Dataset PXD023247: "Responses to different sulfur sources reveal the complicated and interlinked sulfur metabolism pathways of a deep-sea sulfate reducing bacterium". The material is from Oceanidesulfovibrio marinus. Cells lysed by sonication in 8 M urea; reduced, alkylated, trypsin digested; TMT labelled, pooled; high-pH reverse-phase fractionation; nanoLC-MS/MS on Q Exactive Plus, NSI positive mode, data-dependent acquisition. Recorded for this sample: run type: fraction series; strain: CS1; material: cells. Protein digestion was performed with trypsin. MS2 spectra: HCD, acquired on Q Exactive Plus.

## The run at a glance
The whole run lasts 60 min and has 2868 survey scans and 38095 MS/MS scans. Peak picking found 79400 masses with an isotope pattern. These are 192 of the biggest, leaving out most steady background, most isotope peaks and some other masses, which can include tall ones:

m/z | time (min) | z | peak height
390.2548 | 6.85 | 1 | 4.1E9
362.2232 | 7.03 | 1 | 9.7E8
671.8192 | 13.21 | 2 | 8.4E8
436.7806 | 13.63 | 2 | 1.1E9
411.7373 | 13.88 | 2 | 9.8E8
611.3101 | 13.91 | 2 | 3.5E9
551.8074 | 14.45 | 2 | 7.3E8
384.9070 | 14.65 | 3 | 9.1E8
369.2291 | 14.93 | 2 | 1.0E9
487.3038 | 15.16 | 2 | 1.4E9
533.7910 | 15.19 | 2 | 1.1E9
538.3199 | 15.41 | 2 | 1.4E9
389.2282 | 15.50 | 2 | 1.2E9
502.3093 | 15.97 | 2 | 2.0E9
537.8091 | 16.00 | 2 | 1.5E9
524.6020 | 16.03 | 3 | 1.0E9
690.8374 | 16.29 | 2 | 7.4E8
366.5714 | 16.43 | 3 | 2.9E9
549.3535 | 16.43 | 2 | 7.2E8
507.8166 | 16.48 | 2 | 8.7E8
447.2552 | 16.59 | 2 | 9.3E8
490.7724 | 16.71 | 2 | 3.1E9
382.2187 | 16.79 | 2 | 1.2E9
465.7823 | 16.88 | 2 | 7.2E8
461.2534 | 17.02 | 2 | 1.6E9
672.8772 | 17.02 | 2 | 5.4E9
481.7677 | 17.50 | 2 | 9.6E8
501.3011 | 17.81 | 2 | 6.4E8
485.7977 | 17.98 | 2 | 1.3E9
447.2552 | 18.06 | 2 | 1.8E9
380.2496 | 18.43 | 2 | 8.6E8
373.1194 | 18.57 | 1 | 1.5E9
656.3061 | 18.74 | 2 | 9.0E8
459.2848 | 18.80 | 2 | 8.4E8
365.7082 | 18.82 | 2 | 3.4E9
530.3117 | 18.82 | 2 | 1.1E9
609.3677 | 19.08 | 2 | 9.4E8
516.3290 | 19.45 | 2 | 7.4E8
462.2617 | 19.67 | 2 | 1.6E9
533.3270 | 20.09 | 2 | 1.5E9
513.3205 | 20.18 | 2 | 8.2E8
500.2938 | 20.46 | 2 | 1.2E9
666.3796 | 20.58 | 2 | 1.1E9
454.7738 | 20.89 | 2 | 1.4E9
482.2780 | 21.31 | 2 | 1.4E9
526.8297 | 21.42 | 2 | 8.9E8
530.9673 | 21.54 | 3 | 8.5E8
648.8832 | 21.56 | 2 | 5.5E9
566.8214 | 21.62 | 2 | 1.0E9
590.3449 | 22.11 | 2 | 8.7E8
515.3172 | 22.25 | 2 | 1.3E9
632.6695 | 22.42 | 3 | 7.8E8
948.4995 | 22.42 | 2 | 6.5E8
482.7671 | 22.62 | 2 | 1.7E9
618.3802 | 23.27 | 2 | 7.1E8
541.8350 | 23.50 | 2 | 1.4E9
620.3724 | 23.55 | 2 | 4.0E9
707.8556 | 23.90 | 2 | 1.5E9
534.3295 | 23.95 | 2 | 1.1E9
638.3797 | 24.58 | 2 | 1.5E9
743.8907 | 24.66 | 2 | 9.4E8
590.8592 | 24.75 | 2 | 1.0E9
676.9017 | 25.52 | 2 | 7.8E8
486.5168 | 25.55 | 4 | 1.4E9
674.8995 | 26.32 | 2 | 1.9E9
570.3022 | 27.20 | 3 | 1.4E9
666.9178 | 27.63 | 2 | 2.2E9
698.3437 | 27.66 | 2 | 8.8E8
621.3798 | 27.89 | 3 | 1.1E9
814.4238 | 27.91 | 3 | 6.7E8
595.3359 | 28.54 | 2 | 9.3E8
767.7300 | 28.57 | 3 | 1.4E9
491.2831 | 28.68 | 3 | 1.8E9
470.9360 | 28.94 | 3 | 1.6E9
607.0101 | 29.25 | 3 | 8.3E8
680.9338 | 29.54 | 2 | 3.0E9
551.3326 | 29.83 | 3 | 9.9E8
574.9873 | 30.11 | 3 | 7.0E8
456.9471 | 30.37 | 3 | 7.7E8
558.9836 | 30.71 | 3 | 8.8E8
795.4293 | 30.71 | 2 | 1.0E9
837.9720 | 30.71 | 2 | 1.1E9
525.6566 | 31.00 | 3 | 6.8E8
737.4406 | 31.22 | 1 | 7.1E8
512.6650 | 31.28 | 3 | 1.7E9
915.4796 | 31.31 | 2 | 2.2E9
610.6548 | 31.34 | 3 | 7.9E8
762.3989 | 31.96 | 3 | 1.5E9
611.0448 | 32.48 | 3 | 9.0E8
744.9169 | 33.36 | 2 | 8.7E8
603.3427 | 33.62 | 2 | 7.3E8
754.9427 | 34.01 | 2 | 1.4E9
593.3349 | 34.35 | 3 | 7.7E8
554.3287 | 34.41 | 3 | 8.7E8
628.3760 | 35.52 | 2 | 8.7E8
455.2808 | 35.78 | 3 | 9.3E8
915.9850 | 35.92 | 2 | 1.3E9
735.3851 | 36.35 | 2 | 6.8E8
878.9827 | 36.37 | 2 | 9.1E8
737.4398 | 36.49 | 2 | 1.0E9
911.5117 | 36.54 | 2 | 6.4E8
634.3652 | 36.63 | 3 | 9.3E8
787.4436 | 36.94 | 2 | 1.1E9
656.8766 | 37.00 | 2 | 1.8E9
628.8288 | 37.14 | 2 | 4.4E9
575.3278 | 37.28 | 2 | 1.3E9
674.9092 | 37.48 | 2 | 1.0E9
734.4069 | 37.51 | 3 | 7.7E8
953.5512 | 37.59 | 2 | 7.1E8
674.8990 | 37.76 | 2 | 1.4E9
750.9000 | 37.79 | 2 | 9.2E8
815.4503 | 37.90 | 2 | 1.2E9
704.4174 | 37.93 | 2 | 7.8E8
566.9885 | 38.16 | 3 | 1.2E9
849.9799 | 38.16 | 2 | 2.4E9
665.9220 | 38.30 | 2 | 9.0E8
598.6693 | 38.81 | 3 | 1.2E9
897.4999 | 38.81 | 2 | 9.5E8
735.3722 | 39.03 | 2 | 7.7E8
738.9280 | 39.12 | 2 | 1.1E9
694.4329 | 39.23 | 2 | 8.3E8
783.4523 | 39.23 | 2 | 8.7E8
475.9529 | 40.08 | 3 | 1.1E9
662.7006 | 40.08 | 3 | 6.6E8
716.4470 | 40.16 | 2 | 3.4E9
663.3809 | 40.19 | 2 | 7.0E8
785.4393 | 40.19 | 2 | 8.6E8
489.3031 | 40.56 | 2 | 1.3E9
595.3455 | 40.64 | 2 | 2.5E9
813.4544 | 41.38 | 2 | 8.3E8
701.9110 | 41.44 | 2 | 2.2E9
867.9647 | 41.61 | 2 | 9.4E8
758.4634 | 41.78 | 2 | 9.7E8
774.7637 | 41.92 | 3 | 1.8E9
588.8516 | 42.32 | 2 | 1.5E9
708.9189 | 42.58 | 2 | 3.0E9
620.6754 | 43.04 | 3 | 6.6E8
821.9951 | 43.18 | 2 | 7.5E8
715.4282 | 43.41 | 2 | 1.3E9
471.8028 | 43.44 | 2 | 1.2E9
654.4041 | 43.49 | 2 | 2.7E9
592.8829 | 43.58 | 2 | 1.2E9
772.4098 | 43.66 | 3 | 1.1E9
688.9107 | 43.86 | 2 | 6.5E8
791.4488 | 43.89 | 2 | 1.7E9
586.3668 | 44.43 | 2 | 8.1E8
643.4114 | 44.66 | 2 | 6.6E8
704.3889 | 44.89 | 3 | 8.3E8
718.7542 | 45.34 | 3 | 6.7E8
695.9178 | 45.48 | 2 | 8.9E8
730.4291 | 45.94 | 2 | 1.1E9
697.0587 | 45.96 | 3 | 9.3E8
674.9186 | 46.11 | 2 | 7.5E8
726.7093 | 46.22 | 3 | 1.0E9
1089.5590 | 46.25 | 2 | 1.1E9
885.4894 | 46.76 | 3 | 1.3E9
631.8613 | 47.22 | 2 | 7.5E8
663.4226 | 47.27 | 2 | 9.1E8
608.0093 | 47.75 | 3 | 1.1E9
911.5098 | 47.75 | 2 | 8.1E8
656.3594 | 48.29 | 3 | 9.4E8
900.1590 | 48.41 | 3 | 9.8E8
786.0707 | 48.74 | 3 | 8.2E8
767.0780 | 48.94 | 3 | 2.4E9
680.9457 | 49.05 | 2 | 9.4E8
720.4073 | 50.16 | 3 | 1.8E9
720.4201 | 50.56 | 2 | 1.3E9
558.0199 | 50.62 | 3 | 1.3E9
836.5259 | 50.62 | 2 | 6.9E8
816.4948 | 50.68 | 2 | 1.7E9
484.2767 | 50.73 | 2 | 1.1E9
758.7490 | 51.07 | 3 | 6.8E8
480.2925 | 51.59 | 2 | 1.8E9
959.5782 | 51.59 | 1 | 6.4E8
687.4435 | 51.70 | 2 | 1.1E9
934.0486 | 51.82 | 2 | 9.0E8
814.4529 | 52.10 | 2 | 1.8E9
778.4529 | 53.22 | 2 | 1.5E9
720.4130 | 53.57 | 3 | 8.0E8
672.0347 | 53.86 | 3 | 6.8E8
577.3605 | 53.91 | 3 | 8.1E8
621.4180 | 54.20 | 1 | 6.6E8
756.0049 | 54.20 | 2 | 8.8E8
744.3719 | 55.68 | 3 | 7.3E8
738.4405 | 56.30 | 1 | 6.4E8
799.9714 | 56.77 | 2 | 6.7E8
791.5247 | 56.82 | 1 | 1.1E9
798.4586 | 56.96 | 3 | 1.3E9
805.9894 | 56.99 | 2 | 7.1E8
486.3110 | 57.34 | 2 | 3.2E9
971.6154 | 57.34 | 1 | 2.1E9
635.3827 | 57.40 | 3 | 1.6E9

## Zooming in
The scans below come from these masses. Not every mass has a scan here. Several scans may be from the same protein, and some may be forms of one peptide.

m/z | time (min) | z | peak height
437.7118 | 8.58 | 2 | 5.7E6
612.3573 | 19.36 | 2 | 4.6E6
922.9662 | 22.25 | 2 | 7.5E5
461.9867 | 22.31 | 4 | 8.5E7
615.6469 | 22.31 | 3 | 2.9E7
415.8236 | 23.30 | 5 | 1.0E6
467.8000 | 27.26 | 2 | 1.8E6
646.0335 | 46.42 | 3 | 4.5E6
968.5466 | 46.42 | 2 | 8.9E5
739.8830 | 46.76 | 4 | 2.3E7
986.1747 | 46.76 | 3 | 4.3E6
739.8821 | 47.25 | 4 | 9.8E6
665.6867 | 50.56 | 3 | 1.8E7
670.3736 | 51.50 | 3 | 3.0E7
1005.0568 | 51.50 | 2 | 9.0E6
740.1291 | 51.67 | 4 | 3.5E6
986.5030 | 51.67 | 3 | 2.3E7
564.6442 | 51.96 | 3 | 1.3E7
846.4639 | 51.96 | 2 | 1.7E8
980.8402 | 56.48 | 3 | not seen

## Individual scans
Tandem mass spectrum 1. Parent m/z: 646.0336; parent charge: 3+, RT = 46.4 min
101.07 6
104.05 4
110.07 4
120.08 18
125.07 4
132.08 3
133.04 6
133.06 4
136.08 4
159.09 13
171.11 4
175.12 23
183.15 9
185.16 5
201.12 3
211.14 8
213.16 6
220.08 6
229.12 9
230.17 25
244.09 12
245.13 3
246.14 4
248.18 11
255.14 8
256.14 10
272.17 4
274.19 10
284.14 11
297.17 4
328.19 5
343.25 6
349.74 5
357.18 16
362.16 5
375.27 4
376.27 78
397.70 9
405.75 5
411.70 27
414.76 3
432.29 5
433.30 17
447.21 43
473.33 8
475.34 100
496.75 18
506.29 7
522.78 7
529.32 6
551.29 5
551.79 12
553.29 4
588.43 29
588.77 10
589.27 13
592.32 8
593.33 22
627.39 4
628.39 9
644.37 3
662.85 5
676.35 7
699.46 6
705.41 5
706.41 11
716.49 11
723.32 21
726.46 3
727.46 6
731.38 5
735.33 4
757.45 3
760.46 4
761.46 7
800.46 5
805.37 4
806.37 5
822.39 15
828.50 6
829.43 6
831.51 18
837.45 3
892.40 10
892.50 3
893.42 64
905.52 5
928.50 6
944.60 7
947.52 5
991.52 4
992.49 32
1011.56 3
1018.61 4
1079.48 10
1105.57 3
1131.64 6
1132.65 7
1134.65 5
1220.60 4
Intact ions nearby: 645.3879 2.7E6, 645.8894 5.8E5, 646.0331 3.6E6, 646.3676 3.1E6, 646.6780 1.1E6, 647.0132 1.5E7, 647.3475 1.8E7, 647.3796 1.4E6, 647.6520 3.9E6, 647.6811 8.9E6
Assignment: [TMT6plex]-SM[Oxidation]SGDVAVLDQLVK[TMT6plex] - 99%
Explained peaks: y2 = 475.34, y1 = 376.27, b7 = 893.42, b8 = 992.49, y3 = 588.43, intact tag = 230.17, b5 = 723.32, y5 = 831.51, int(LDQ) = 357.18, b6 = 822.39, y4 = 716.49, y6 = 944.60, y4-NH3 = 699.46, b8-CH4SO = 928.50, imm(Q) = 101.07, b7-CH4SO = 829.43, int(VLD) = 328.19, imm(M) = 104.05, b10 = 1220.60, b9 = 1105.57

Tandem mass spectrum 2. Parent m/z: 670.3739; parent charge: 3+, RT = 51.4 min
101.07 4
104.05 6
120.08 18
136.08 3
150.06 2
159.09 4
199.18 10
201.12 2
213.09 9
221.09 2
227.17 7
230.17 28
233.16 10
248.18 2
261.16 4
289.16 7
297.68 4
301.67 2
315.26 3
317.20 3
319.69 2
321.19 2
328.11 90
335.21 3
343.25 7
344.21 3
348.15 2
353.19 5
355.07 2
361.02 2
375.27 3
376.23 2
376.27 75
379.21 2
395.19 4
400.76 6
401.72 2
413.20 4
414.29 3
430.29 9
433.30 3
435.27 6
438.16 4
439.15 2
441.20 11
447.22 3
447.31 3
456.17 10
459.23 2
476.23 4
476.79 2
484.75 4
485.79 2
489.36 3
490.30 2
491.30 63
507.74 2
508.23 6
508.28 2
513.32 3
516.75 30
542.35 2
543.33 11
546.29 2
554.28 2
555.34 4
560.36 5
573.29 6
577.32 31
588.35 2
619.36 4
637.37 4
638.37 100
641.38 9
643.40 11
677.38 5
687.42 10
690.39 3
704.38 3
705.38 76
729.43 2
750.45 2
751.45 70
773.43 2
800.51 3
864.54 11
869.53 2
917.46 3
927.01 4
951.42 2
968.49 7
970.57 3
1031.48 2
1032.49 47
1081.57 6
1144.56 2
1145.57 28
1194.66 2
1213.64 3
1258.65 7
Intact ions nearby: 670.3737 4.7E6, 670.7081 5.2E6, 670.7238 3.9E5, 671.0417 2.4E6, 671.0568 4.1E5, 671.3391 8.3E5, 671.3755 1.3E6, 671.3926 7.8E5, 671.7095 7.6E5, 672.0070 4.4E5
Assignment: [TMT6plex]-SLM[Oxidation]QPDDLILFDK[TMT6plex] - 99%
Explained peaks: y3 = 638.37, int(PDD) = 328.11, b4 = 705.38, y1 = 376.27, y4 = 751.45, y2 = 491.30, b7 = 1032.49, b3 = 577.32, intact tag = 230.17, b8 = 1145.57, imm(F) = 120.08, int(PDDL) = 441.20, y5 = 864.54, int(LF-CO) = 233.16, int(QPDD) = 456.17, int(LI-CO) = 199.18, b4-CH4SO = 641.38, b2 = 430.29, int(PD) = 213.09, b7-CH4SO = 968.49, b9 = 1258.65, int(LI) = 227.17, imm(M) = 104.05, b8-CH4SO = 1081.57, a4 = 677.38, imm(Q) = 101.07, int(LF) = 261.16, b6 = 917.46, b1 = 317.20, b3-CH4SO = 513.32, y3^2 = 319.69, b9-CH4SO = 1194.66, y4^2 = 376.23, int(PDDLI) = 554.28

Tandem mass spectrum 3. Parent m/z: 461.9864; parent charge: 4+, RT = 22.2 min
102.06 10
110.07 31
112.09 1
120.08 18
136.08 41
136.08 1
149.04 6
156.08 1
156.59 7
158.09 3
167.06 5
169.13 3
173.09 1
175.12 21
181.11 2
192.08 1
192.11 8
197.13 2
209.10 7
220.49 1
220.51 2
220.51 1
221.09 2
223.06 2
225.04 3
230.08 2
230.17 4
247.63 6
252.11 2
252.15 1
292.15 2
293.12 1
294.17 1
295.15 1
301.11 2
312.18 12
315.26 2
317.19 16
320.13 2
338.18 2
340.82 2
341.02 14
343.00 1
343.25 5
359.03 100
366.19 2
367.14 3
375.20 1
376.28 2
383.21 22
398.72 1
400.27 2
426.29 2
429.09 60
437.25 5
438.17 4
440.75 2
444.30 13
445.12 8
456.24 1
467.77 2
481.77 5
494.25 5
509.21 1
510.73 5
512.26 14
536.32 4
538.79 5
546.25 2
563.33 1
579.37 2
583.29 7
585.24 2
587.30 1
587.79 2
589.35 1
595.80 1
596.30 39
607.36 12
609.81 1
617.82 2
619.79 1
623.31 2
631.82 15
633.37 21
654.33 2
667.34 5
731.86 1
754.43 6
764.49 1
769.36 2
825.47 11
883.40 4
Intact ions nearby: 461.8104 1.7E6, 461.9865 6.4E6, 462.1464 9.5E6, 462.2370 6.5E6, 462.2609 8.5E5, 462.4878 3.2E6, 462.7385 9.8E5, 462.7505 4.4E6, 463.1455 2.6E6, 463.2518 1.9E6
Assignment: [TMT6plex]-ITYFAHNDAAEAHR - 99%
Explained peaks: imm(Y) = 136.08, b8^2 = 596.30, imm(H) = 110.07, y3 = 383.21, y1 = 175.12, imm(F) = 120.08, b9^2 = 631.82, y4 = 512.26, b2 = 444.30, y2 = 312.18, b3 = 607.36, b5 = 825.47, imm(E) = 102.06, y3^2 = 192.11, y2^2 = 156.59, int(AH) = 209.10, y5 = 583.29, y4-H2O^2 = 247.63, b4 = 754.43, b1 = 343.25, y4-H2O = 494.25, b7^2 = 538.79, b10^2 = 667.34, y9^2 = 510.73, b6^2 = 481.77, int(AHND) = 438.17, y8 = 883.40, intact tag = 230.17, int(HND) = 367.14, y1-NH3 = 158.09, b2-H2O = 426.29, y10^2 = 546.25, y6 = 654.33, a3 = 579.37, int(HN) = 252.11, b8-NH3^2 = 587.79, int(ND) = 230.08, y7 = 769.36, a1 = 315.26, b9-NH3^2 = 623.31, y9^3 = 340.82, y5^2 = 292.15, int(AH-CO) = 181.11, int(NDA) = 301.11, y3-NH3 = 366.19, y2-NH3 = 295.15, b11^2 = 731.86, b3-H2O = 589.35, y2-H2O = 294.17, b8-H2O^2 = 587.30, imm(R-NH3) = 112.09, y11^2 = 619.79

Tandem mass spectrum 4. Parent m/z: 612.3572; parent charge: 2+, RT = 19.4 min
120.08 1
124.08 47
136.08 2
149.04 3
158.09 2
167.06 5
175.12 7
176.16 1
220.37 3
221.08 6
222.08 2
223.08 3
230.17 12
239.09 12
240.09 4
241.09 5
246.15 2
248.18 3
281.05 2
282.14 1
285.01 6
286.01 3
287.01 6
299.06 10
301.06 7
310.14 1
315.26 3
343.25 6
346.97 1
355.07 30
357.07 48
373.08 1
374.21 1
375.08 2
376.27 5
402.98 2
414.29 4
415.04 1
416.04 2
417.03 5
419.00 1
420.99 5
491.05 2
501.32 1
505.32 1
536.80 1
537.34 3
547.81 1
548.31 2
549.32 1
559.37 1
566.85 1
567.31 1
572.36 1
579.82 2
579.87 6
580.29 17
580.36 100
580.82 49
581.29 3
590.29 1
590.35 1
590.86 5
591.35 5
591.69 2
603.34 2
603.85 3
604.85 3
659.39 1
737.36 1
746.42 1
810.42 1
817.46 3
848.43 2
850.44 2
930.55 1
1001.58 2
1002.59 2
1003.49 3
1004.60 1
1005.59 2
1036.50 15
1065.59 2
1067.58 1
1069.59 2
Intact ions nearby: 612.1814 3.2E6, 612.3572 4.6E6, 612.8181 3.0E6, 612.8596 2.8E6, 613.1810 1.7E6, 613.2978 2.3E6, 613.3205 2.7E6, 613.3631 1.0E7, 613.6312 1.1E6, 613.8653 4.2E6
Assignment: [TMT6plex]-LASAM[Oxidation]EK[TMT6plex] - 90%
Explained peaks: p-CH4SO^2 = 580.36, intact tag = 230.17, b1 = 343.25, y1 = 376.27, b2 = 414.29, y6-CH4SO = 817.46, a1 = 315.26, b6 = 848.43, b4 = 572.36, y5-CH4SO = 746.42, b3 = 501.32, y4-CH4SO = 659.39, y2 = 505.32, y5 = 810.42

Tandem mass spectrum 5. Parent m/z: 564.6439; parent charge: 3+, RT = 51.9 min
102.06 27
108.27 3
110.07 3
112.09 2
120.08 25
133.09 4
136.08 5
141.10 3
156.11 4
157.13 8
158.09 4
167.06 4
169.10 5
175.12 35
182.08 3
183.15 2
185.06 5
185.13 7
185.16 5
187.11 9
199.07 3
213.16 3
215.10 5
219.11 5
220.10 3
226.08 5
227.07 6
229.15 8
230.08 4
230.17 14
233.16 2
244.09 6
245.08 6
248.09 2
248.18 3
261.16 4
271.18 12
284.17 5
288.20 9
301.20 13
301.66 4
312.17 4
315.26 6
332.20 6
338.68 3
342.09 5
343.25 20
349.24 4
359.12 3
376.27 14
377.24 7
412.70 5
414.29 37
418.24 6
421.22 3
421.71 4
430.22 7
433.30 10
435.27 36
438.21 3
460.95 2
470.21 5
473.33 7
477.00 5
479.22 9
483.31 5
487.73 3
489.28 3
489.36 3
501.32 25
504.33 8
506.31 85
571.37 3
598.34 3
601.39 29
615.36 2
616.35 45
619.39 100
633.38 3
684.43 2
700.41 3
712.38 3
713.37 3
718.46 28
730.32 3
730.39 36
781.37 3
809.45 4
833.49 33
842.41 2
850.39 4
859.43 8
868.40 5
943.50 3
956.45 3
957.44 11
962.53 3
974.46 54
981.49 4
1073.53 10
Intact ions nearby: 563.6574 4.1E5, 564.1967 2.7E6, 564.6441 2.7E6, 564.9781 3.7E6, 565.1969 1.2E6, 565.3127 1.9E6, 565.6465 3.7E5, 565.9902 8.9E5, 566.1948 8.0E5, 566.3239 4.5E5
Assignment: [TMT6plex]-IASDNEDVLAFLR - 99%
Explained peaks: y5 = 619.39, y4 = 506.31, b7 = 974.46, b4 = 616.35, b2 = 414.29, y3 = 435.27, b5 = 730.39, y1 = 175.12, y7 = 833.49, y6 = 718.46, imm(E) = 102.06, b3 = 501.32, imm(F) = 120.08, b1 = 343.25, intact tag = 230.17, y2-NH3 = 271.18, b7-NH3 = 957.44, b8 = 1073.53, int(DV-CO) = 187.11, y2 = 288.20, int(LA-CO) = 157.13, b6 = 859.43, int(LA) = 185.13, a3 = 473.33, a1 = 315.26, int(ED-H2O) = 227.07, int(ED) = 245.08, int(LAF) = 332.20, y3-NH3 = 418.24, int(NE) = 244.09, b3-H2O = 483.31, int(NE-H2O) = 226.08, int(VL-CO) = 185.16, int(DV) = 215.10, int(AF) = 219.11, int(DN) = 230.08, y1-NH3 = 158.09, int(FL) = 261.16, b5-H2O = 712.38, y4-NH3 = 489.28, int(DNE) = 359.12, b7-H2O = 956.45, b5-NH3 = 713.37, b4-H2O = 598.34, int(VL) = 213.16, y8 = 962.53, b6-NH3 = 842.41, int(FL-CO) = 233.16, imm(R-NH3) = 112.09

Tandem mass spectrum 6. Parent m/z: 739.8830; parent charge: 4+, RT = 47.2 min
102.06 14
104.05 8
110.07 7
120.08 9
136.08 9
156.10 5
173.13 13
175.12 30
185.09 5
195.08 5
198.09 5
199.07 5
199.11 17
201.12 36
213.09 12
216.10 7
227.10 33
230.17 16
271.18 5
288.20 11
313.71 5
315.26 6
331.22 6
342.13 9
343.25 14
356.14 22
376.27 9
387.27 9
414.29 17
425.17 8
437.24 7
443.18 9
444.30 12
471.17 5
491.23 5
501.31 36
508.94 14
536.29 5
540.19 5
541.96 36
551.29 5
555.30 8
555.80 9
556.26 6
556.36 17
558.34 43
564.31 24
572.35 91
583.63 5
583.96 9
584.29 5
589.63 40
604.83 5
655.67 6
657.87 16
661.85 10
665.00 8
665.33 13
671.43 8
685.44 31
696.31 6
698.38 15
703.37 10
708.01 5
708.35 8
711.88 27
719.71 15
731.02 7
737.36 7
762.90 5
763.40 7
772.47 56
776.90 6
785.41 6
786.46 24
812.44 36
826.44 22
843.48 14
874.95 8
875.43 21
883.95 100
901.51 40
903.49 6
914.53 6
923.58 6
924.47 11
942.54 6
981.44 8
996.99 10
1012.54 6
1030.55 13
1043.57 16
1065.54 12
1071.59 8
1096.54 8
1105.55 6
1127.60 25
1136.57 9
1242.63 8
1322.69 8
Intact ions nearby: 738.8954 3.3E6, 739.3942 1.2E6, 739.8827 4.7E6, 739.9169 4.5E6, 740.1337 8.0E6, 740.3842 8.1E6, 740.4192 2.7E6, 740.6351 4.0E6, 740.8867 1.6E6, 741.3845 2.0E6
Assignment: [TMT6plex]-TLNINGVEHNM[Oxidation]FVDPEESLANVLR - 99%
Explained peaks: y5 = 572.35, y7 = 772.47, b3 = 558.34, y8 = 901.51, y4 = 501.31, y6 = 685.44, y1 = 175.12, y10 = 1127.60, y10^2 = 564.31, int(PEE) = 356.14, y15^2 = 875.43, intact tag = 230.17, imm(E) = 102.06, y9 = 1030.55, b2 = 444.30, y2 = 288.20, int(DPE) = 342.13, y10-H2O^2 13C = 555.80, int(PEES) = 443.18, y3 = 387.27, imm(F) = 120.08, y10-H2O^2 = 555.30, b4 = 671.43, y11 = 1242.63, imm(M) = 104.05, imm(H) = 110.07, b1 = 331.22, y9-H2O = 1012.54, int(DPEE) = 471.17, y2-NH3 = 271.18
Apparently also in the isolation window: [TMT6plex]-LAPVALEYMSR, charge 2, m/z 739.92; its peaks: b2 = 414.29, y4 = 556.26, b7 = 923.58, y9 = 1065.54, y10 = 1136.57

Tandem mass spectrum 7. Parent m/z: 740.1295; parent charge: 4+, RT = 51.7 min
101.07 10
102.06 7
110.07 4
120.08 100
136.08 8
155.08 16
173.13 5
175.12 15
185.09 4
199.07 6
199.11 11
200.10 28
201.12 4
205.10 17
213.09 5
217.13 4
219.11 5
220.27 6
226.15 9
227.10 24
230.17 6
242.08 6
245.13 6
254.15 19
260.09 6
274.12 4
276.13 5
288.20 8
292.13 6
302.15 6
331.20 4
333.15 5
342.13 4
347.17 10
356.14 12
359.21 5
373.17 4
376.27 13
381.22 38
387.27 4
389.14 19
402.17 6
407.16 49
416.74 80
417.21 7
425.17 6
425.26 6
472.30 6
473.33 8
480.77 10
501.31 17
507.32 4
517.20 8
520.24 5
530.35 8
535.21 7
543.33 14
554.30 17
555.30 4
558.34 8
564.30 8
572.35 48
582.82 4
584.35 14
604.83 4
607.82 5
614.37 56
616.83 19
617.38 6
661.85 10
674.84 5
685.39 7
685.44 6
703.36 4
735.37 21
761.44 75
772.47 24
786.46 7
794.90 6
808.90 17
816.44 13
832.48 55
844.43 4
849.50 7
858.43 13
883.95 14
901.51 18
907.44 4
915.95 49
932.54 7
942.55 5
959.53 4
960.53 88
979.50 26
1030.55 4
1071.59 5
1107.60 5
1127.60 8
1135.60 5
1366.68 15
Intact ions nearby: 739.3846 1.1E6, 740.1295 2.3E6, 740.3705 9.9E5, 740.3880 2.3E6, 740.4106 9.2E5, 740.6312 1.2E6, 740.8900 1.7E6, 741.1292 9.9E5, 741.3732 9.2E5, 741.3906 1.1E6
Relative to scan 6, the neutral mass is about 0.99 Da heavier. Recurring here: that scan's y4, y5, y6, y7, y8, y9, y10 and y10^2.
Assignment: [TMT6plex]-TLNIN[Deamidated]GVEHNM[Oxidation]FVDPEESLANVLR - 98%
Explained peaks: imm(F) = 120.08, b14^2 = 915.95, y5 = 572.35, y7 = 772.47, b11^2 = 735.37, y8 = 901.51, y4 = 501.31, b12^2 = 808.90, y1 = 175.12, b13^2 = 858.43, int(PEE) = 356.14, b10^2 = 661.85, y10^2 = 564.30, b3 = 558.34, y10 = 1127.60, a3 = 530.35, y2 = 288.20, imm(E) = 102.06, b5 = 786.46, y6 = 685.44, intact tag = 230.17, b8 = 1071.59, b7 = 942.55, y9 = 1030.55, imm(H) = 110.07, y3 = 387.27, b14-NH3^2 = 907.44, y10-H2O^2 = 555.30, int(DPE) = 342.13, b9^2 = 604.83

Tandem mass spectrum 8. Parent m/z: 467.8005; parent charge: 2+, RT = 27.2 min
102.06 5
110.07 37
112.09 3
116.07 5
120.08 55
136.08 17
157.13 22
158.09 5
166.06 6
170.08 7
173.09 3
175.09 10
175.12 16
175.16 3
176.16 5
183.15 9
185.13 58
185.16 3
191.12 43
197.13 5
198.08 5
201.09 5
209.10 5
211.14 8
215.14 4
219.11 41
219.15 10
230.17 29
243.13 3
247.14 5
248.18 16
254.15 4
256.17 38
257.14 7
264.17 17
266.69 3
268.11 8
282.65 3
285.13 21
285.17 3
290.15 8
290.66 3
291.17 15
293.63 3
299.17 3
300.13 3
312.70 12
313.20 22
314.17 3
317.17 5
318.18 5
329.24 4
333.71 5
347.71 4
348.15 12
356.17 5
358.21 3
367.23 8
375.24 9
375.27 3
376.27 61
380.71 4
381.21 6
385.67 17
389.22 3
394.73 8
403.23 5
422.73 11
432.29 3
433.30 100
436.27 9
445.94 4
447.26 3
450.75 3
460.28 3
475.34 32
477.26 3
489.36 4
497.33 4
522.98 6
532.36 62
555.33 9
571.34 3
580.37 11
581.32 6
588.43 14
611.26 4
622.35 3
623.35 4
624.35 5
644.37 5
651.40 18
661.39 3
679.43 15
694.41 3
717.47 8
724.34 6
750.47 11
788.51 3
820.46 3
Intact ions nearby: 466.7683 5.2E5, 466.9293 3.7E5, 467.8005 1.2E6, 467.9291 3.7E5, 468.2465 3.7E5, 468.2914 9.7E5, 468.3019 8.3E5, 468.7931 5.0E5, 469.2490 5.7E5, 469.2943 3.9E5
Assignment: LAAFVGK[TMT6plex] - 95%
Explained peaks: y2 = 433.30, y3 = 532.36, y1 = 376.27, b2 = 185.13, imm(F) = 120.08, b3 = 256.17, intact tag = 230.17, a2 = 157.13, y4 = 679.43, y5 = 750.47, a4 = 375.24, int(AAF) = 290.15, y5-NH3^2 = 367.23, b4 = 403.23, int(AFV) = 318.18, int(AAFV) = 389.22

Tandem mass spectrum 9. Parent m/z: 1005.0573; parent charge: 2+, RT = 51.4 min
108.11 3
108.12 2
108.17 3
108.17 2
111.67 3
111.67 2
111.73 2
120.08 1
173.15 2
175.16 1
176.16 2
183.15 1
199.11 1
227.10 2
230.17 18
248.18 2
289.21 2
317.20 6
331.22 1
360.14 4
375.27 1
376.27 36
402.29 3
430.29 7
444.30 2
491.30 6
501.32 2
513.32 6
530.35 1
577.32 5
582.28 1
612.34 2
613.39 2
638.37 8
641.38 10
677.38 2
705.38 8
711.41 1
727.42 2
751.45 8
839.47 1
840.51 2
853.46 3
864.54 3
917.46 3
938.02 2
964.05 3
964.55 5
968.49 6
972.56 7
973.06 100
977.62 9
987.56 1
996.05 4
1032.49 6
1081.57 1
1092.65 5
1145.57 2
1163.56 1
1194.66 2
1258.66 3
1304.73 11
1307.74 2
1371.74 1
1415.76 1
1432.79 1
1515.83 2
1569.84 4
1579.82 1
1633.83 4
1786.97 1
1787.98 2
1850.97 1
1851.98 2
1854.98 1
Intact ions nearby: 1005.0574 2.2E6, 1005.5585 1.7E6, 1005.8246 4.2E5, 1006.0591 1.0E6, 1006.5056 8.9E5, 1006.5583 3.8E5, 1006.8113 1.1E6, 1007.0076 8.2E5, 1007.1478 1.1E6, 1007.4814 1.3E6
Same neutral mass as scan 2, in a different charge state and at about the same time. Shared peaks include that scan's b7, b8, b9, y1, y2, y3, y4 and y5.
Assignment: [TMT6plex]-SLM[Oxidation]QPDDLILFDK[TMT6plex] - 99%
Explained peaks: p-CH4SO^2 = 973.06, y1 = 376.27, intact tag = 230.17, y9 = 1304.73, b4-CH4SO = 641.38, y6 = 977.62, y3 = 638.37, y4 = 751.45, b4 = 705.38, b2 = 430.29, y2 = 491.30, b1 = 317.20, b7 = 1032.49, b3-CH4SO = 513.32, b7-CH4SO = 968.49, y7 = 1092.65, b3 = 577.32, p-H2O^2 = 996.05, b12-CH4SO = 1569.84, b12 = 1633.83, a2 = 402.29, b6 = 917.46, b6-CH4SO = 853.46, b9 = 1258.66, y5 = 864.54, a4 = 677.38, b9-CH4SO = 1194.66, y11-CH4SO = 1515.83, b8 = 1145.57, a1 = 289.21, b10-CH4SO = 1307.74, b8-CH4SO = 1081.57, y10-NH3 = 1415.76, y10 = 1432.79, b10 = 1371.74, imm(F) = 120.08, y11 = 1579.82

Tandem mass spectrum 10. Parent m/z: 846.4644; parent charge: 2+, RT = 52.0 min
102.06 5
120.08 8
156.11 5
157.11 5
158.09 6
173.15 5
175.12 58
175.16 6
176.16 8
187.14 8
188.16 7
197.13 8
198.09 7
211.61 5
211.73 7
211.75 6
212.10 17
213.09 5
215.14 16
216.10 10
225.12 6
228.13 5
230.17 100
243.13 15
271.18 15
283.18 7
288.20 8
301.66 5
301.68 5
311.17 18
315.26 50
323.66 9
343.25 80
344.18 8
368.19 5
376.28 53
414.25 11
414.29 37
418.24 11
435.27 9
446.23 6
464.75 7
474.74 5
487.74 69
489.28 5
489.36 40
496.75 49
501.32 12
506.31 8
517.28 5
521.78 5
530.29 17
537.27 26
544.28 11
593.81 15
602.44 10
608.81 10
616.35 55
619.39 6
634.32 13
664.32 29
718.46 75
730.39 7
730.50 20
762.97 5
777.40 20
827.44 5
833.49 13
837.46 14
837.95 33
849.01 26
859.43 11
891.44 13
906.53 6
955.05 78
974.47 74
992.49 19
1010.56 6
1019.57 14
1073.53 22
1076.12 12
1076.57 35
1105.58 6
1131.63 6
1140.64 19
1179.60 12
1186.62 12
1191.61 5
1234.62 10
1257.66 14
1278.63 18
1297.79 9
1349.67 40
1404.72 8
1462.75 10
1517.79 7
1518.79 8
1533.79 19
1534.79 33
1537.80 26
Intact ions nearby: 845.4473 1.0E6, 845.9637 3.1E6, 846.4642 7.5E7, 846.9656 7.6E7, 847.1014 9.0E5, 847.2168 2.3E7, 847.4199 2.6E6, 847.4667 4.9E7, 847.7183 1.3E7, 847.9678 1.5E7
The same neutral mass as scan 5, at another charge and at about the same time. The peaks in common include scan 5's b8, y1, y2, y3, y4, y5, y6 and y7.
Assignment: [TMT6plex]-IASDNEDVLAFLR - 99%
Explained peaks: intact tag = 230.17, b1 = 343.25, y6 = 718.46, b7 = 974.47, y1 = 175.12, b4 = 616.35, a1 = 315.26, y12 = 1349.67, b2 = 414.29, y9 = 1076.57, p-NH3^2 = 837.95, b8 = 1073.53, y11 = 1278.63, y2-NH3 = 271.18, b10 = 1257.66, p-H2O^2 = 837.46, y7 = 833.49, b3 = 501.32, b9 = 1186.62, y3-NH3 = 418.24, b6 = 859.43, y3 = 435.27, y2 = 288.20, b12 13C = 1518.79, y4 = 506.31, imm(F) = 120.08, b11 = 1404.72, b12 = 1517.79, b5 = 730.39, y5 = 619.39, y1-NH3 = 158.09, y4-NH3 = 489.28, y1-H2O = 157.11, y10 = 1191.61, imm(E) = 102.06

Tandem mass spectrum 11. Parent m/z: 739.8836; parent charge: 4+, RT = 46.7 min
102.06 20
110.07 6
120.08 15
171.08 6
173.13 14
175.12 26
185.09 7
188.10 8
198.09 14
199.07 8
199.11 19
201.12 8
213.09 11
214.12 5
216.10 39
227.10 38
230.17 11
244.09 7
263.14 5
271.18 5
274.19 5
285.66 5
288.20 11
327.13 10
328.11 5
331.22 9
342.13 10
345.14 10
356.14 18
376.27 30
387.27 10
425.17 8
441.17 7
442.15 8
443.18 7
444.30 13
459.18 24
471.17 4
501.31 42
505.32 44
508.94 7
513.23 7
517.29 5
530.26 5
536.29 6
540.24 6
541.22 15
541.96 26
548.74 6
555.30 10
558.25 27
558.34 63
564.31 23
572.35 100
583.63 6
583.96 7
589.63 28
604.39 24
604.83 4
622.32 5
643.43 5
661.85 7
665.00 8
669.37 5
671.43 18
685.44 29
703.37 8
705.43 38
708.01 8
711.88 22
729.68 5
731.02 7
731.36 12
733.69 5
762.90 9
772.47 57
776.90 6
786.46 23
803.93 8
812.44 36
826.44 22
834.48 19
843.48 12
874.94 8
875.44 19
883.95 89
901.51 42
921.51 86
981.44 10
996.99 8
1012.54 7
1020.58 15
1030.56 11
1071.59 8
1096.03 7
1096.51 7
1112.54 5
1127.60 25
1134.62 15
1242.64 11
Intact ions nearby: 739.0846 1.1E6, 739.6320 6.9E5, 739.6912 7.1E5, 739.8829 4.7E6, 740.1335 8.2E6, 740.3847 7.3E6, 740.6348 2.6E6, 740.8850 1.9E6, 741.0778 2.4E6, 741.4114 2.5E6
The same precursor as scan 6. Recurring here: scan 6's y5, y6, y7, y8, y9, y10, y10^2 and y11.
Assignment: [TMT6plex]-TLNINGVEHNM[Oxidation]FVDPEESLANVLR - 99%
Explained peaks: y5 = 572.35, b3 = 558.34, y7 = 772.47, y8 = 901.51, y4 = 501.31, y6 = 685.44, y1 = 175.12, y10 = 1127.60, y10^2 = 564.31, imm(E) = 102.06, int(PEE) = 356.14, b4 = 671.43, imm(F) = 120.08, b2 = 444.30, intact tag = 230.17, y2 = 288.20, y9 = 1030.56, y11 = 1242.64, int(DPE) = 342.13, y3 = 387.27, y10-H2O^2 = 555.30, b1 = 331.22, int(PEES) = 443.18, y9-H2O = 1012.54, imm(H) = 110.07, a4 = 643.43, y2-NH3 = 271.18, int(DPEE) = 471.17

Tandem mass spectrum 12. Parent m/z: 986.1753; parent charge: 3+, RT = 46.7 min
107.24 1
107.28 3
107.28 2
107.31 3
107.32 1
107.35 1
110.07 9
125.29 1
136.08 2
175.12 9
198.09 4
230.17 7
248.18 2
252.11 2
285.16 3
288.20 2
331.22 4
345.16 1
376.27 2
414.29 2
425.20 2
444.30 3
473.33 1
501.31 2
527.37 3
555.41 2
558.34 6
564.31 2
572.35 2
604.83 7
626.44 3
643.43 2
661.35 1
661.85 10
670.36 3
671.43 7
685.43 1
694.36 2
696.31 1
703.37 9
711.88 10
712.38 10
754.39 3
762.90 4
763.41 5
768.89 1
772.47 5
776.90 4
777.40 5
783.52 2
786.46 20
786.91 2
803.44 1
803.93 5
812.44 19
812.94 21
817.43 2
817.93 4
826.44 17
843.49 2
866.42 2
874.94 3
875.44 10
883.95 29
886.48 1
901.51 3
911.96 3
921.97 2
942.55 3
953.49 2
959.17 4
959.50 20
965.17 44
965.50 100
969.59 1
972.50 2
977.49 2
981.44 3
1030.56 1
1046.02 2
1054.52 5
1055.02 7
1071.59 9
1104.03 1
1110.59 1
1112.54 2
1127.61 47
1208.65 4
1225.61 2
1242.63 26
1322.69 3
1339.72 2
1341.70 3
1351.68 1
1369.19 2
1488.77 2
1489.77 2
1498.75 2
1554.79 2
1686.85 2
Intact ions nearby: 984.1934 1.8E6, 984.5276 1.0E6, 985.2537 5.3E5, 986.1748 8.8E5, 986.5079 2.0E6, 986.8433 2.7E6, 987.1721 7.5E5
Same neutral mass as scan 6, at another charge and at about the same time. Recurring here: scan 6's y5, y6, y7, y8, y9, y10, y10^2 and y11.
Assignment: [TMT6plex]-TLNINGVEHNM[Oxidation]FVDPEESLANVLR - 99%
Explained peaks: y10 = 1127.61, y11 = 1242.63, y1 = 175.12, imm(H) = 110.07, b4 = 671.43, intact tag = 230.17, b3 = 558.34, y7 = 772.47, b1 = 331.22, y8 = 901.51, b2 = 444.30, y12 = 1341.70, y5 = 572.35, y13 13C = 1489.77, y13 = 1488.77, y15-H2O^2 = 866.42, a4 = 643.43, y10^2 = 564.31, y4 = 501.31, y2 = 288.20, y11-NH3 = 1225.61, y6 = 685.43, b10^2 = 661.35, y9 = 1030.56

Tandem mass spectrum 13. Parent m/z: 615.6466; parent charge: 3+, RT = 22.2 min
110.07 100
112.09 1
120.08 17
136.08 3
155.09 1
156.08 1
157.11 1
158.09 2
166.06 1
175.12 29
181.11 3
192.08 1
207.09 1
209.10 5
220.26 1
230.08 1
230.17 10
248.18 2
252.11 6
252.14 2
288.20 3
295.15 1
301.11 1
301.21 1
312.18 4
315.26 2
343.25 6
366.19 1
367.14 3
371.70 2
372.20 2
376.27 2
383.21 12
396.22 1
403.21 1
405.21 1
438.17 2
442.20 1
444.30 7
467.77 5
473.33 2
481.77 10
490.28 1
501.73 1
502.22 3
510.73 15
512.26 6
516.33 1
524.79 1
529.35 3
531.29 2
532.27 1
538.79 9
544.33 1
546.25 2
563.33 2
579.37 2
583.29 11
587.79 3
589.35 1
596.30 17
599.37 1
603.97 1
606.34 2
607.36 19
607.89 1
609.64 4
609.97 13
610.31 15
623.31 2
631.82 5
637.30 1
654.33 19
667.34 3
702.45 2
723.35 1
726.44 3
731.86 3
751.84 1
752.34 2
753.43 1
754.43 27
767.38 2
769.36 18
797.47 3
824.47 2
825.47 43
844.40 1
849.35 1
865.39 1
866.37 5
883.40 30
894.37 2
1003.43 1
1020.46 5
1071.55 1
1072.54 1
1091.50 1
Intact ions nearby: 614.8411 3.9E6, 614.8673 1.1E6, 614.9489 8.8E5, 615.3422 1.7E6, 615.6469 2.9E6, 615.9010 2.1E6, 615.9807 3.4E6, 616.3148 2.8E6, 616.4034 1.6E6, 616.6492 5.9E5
Same neutral mass as scan 3, at another charge and at about the same time. Recurring here: scan 3's y3, y4, y5, y6, y7, y8, y9^2 and y10^2.
Assignment: [TMT6plex]-ITYFAHNDAAEAHR - 99%
Explained peaks: imm(H) = 110.07, b5 = 825.47, y8 = 883.40, y1 = 175.12, b4 = 754.43, y6 = 654.33, b3 = 607.36, y7 = 769.36, b8^2 = 596.30, imm(F) = 120.08, p-NH3^3 13C = 610.31, y9^2 = 510.73, p-NH3^3 = 609.97, y3 = 383.21, y5 = 583.29, b6^2 = 481.77, intact tag = 230.17, b7^2 = 538.79, b2 = 444.30, int(HN) = 252.11, b1 = 343.25, y4 = 512.26, b9^2 = 631.82, y9 = 1020.46, y8-NH3 = 866.37, int(AH) = 209.10, p-H2O^3 = 609.64, y2 = 312.18, int(AH-CO) = 181.11, imm(Y) = 136.08, b11^2 = 731.86, b10^2 = 667.34, a4 = 726.44, y9-NH3^2 = 502.22, b8-NH3^2 = 587.79, a5 = 797.47, int(HND) = 367.14, y10^2 = 546.25, y7-NH3 = 752.34, y1-NH3 = 158.09, a1 = 315.26, a3 = 579.37, int(AHND) = 438.17, b12^2 = 767.38, b9-NH3^2 = 623.31, y2-NH3 = 295.15, y1-H2O = 157.11, b3-H2O = 589.35, y3-NH3 = 366.19, y10 = 1091.50, int(ND) = 230.08, imm(R-NH3) = 112.09, y9-H2O^2 = 501.73, int(NDA) = 301.11, b11-NH3^2 = 723.35, y8^2 = 442.20, y8-H2O = 865.39, y9-NH3 = 1003.43, y6-NH3 = 637.30, y13^2 = 751.84

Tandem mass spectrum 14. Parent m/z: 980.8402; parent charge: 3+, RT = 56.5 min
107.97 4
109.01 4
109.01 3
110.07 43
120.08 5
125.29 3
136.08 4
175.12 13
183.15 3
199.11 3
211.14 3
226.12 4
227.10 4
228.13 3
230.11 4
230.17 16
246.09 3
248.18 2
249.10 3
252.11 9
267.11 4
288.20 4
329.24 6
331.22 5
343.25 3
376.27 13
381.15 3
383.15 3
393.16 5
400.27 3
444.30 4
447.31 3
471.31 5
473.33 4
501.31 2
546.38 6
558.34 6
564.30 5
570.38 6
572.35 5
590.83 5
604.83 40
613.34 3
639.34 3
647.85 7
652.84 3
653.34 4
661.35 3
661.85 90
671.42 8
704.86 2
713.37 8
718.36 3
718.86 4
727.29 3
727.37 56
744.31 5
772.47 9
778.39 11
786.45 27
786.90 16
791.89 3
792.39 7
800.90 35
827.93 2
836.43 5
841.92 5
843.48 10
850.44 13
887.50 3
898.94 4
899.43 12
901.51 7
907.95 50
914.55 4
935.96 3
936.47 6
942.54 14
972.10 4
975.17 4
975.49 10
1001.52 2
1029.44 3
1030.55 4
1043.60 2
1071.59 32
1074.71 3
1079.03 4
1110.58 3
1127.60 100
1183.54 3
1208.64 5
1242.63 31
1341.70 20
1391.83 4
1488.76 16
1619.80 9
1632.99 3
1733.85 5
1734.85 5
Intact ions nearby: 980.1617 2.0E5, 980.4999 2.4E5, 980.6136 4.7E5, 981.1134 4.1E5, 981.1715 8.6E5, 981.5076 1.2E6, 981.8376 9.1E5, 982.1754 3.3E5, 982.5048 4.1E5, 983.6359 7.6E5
Against scan 6, the neutral mass is about 16.00 Da lighter. The peaks in common include that scan's y4, y5, y7, y8, y9, y10, y10^2 and y11.
Assignment: [TMT6plex]-TLNINGVEHNMFVDPEESLANVLR - 99%
Explained peaks: y10 = 1127.60, imm(H) = 110.07, y11 = 1242.63, y12 = 1341.70, intact tag = 230.17, y13 = 1488.76, y1 = 175.12, y14 = 1619.80, y7 = 772.47, b4 = 671.42, y8 = 901.51, b3 = 558.34, y16^2 13C = 936.47, b1 = 331.22, y15 13C = 1734.85, y5 = 572.35, imm(F) = 120.08, int(NMF) = 393.16, y10^2 = 564.30, y15 = 1733.85, p-NH3^3 = 975.17, b10-NH3^2 13C = 653.34, b14-NH3^2 = 898.94, b2 = 444.30, y9 = 1030.55, y2 = 288.20, b11-NH3^2 = 718.36, int(EHN) = 381.15, y16^2 = 935.96, b12-NH3^2 = 791.89, b10^2 = 661.35, b10-NH3^2 = 652.84, int(HNM) = 383.15, y10-NH3 = 1110.58, y4 = 501.31
Apparently also in the isolation window: [TMT6plex]-VAAVTTDSTILLGLK[TMT6plex], charge 2, m/z 980.61; its peaks: y1 = 376.27, b2 = 400.27, b3 = 471.31, y3 = 546.38, b4 = 570.38, b7 = 887.50

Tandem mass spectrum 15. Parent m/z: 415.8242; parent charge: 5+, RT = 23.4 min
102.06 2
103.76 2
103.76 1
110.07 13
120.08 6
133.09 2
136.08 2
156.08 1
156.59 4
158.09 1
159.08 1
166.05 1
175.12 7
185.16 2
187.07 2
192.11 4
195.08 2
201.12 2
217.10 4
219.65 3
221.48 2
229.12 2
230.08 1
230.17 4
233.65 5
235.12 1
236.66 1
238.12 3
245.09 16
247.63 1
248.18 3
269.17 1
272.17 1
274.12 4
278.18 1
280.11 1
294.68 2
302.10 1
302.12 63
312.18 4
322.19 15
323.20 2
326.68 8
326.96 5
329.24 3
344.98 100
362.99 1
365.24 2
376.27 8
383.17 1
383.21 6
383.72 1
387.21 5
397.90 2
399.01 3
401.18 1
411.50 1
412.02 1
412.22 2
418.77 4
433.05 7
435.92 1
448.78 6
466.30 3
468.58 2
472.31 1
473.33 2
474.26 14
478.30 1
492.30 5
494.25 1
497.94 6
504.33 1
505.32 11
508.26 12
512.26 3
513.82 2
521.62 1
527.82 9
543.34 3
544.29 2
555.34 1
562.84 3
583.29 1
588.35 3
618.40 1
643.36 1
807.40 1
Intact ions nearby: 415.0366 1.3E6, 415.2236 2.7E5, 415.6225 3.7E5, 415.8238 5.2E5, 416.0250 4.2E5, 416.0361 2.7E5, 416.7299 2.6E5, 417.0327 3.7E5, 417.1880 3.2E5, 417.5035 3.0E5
Assignment: not identified

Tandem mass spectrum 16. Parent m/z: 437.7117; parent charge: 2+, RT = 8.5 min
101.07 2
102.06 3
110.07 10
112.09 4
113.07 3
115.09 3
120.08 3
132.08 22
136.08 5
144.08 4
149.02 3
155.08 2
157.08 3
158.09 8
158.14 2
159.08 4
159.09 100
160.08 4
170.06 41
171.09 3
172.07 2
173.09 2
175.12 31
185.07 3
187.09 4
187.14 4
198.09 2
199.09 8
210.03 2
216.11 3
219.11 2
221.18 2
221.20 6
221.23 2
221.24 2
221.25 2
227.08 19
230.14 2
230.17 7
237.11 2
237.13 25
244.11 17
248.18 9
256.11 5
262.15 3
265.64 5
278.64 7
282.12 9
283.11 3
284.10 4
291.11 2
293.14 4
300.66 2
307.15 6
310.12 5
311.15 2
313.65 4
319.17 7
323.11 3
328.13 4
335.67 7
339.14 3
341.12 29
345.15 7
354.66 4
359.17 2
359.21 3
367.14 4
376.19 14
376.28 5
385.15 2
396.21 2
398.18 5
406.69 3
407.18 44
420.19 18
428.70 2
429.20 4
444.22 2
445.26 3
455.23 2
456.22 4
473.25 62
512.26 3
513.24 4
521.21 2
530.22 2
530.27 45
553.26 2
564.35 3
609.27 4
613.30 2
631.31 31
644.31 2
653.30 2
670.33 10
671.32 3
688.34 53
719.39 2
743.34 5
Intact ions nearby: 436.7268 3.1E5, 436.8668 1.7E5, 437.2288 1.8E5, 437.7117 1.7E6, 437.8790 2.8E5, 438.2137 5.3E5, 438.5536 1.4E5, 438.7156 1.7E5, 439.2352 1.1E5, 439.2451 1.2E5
Assignment: WGTGPGGSR - 99%
Explained peaks: imm(W) = 159.09, y5 = 473.25, y8 = 688.34, y6 = 530.27, y1 = 175.12, y7 = 631.31, y5^2 = 237.13, b2 = 244.11, y4 = 376.19, y8-H2O = 670.33, y1-NH3 = 158.09, y8-H2O^2 = 335.67, y3 = 319.17, b3 = 345.15, y7-H2O^2 = 307.15, y6^2 = 265.64, imm(R-NH3) = 112.09, y5-NH3 = 456.22, int(GT) = 159.08, p-NH3^2 = 429.20, y6-NH3 = 513.24, y2 = 262.15, y6-H2O = 512.26, a2 = 216.11, p-H2O^2 = 428.70, y7-H2O = 613.30, int(GP) = 155.08, y5-H2O = 455.23, y4-NH3 = 359.17

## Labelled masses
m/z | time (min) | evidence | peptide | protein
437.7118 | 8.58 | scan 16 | WGTGPGGSR | Pyridoxal phosphate-dependent aminotransferase family protein (A0A6P1ZG08)
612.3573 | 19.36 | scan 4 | [TMT6plex]-LASAM[Oxidation]EK[TMT6plex] | Pyridoxal phosphate-dependent aminotransferase family protein (A0A6P1ZG08)
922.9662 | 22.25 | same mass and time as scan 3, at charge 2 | [TMT6plex]-ITYFAHNDAAEAHR | Pyridoxal phosphate-dependent aminotransferase family protein (A0A6P1ZG08)
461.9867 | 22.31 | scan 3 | [TMT6plex]-ITYFAHNDAAEAHR | Pyridoxal phosphate-dependent aminotransferase family protein (A0A6P1ZG08)
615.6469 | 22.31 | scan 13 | [TMT6plex]-ITYFAHNDAAEAHR | Pyridoxal phosphate-dependent aminotransferase family protein (A0A6P1ZG08)
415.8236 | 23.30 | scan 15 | unassigned | -
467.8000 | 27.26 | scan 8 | LAAFVGK[TMT6plex] | Pyridoxal phosphate-dependent aminotransferase family protein (A0A6P1ZG08)
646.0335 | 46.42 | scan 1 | [TMT6plex]-SM[Oxidation]SGDVAVLDQLVK[TMT6plex] | Pyridoxal phosphate-dependent aminotransferase family protein (A0A6P1ZG08)
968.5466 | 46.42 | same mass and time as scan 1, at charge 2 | [TMT6plex]-SM[Oxidation]SGDVAVLDQLVK[TMT6plex] | Pyridoxal phosphate-dependent aminotransferase family protein (A0A6P1ZG08)
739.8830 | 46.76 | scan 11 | [TMT6plex]-TLNINGVEHNM[Oxidation]FVDPEESLANVLR | 2Fe-2S iron-sulfur cluster binding domain-containing protein (A0ABX6NH41)
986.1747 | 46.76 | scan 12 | [TMT6plex]-TLNINGVEHNM[Oxidation]FVDPEESLANVLR | 2Fe-2S iron-sulfur cluster binding domain-containing protein (A0ABX6NH41)
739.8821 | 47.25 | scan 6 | [TMT6plex]-TLNINGVEHNM[Oxidation]FVDPEESLANVLR | 2Fe-2S iron-sulfur cluster binding domain-containing protein (A0ABX6NH41)
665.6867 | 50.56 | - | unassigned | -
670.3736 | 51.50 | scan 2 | [TMT6plex]-SLM[Oxidation]QPDDLILFDK[TMT6plex] | Pyridoxal phosphate-dependent aminotransferase family protein (A0A6P1ZG08)
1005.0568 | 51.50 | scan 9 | [TMT6plex]-SLM[Oxidation]QPDDLILFDK[TMT6plex] | Pyridoxal phosphate-dependent aminotransferase family protein (A0A6P1ZG08)
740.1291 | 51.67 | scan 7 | [TMT6plex]-TLNIN[Deamidated]GVEHNM[Oxidation]FVDPEESLANVLR | 2Fe-2S iron-sulfur cluster binding domain-containing protein (A0ABX6NH41)
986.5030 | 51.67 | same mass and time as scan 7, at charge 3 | [TMT6plex]-TLNIN[Deamidated]GVEHNM[Oxidation]FVDPEESLANVLR | 2Fe-2S iron-sulfur cluster binding domain-containing protein (A0ABX6NH41)
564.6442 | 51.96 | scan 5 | [TMT6plex]-IASDNEDVLAFLR | Pyridoxal phosphate-dependent aminotransferase family protein (A0A6P1ZG08)
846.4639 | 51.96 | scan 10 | [TMT6plex]-IASDNEDVLAFLR | Pyridoxal phosphate-dependent aminotransferase family protein (A0A6P1ZG08)
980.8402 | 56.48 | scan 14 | [TMT6plex]-TLNINGVEHNMFVDPEESLANVLR | 2Fe-2S iron-sulfur cluster binding domain-containing protein (A0ABX6NH41)

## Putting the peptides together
- Scans 1, 2, 3, 4, 5, 8, 9, 10, 13 and 16: 7 peptides of Pyridoxal phosphate-dependent aminotransferase family protein (DQK91_13205, A0A6P1ZG08). These scans cover residues 72-80, 96-102, 121-133, 150-163, 165-171, 186-199 and 255-267 of its 423 residues.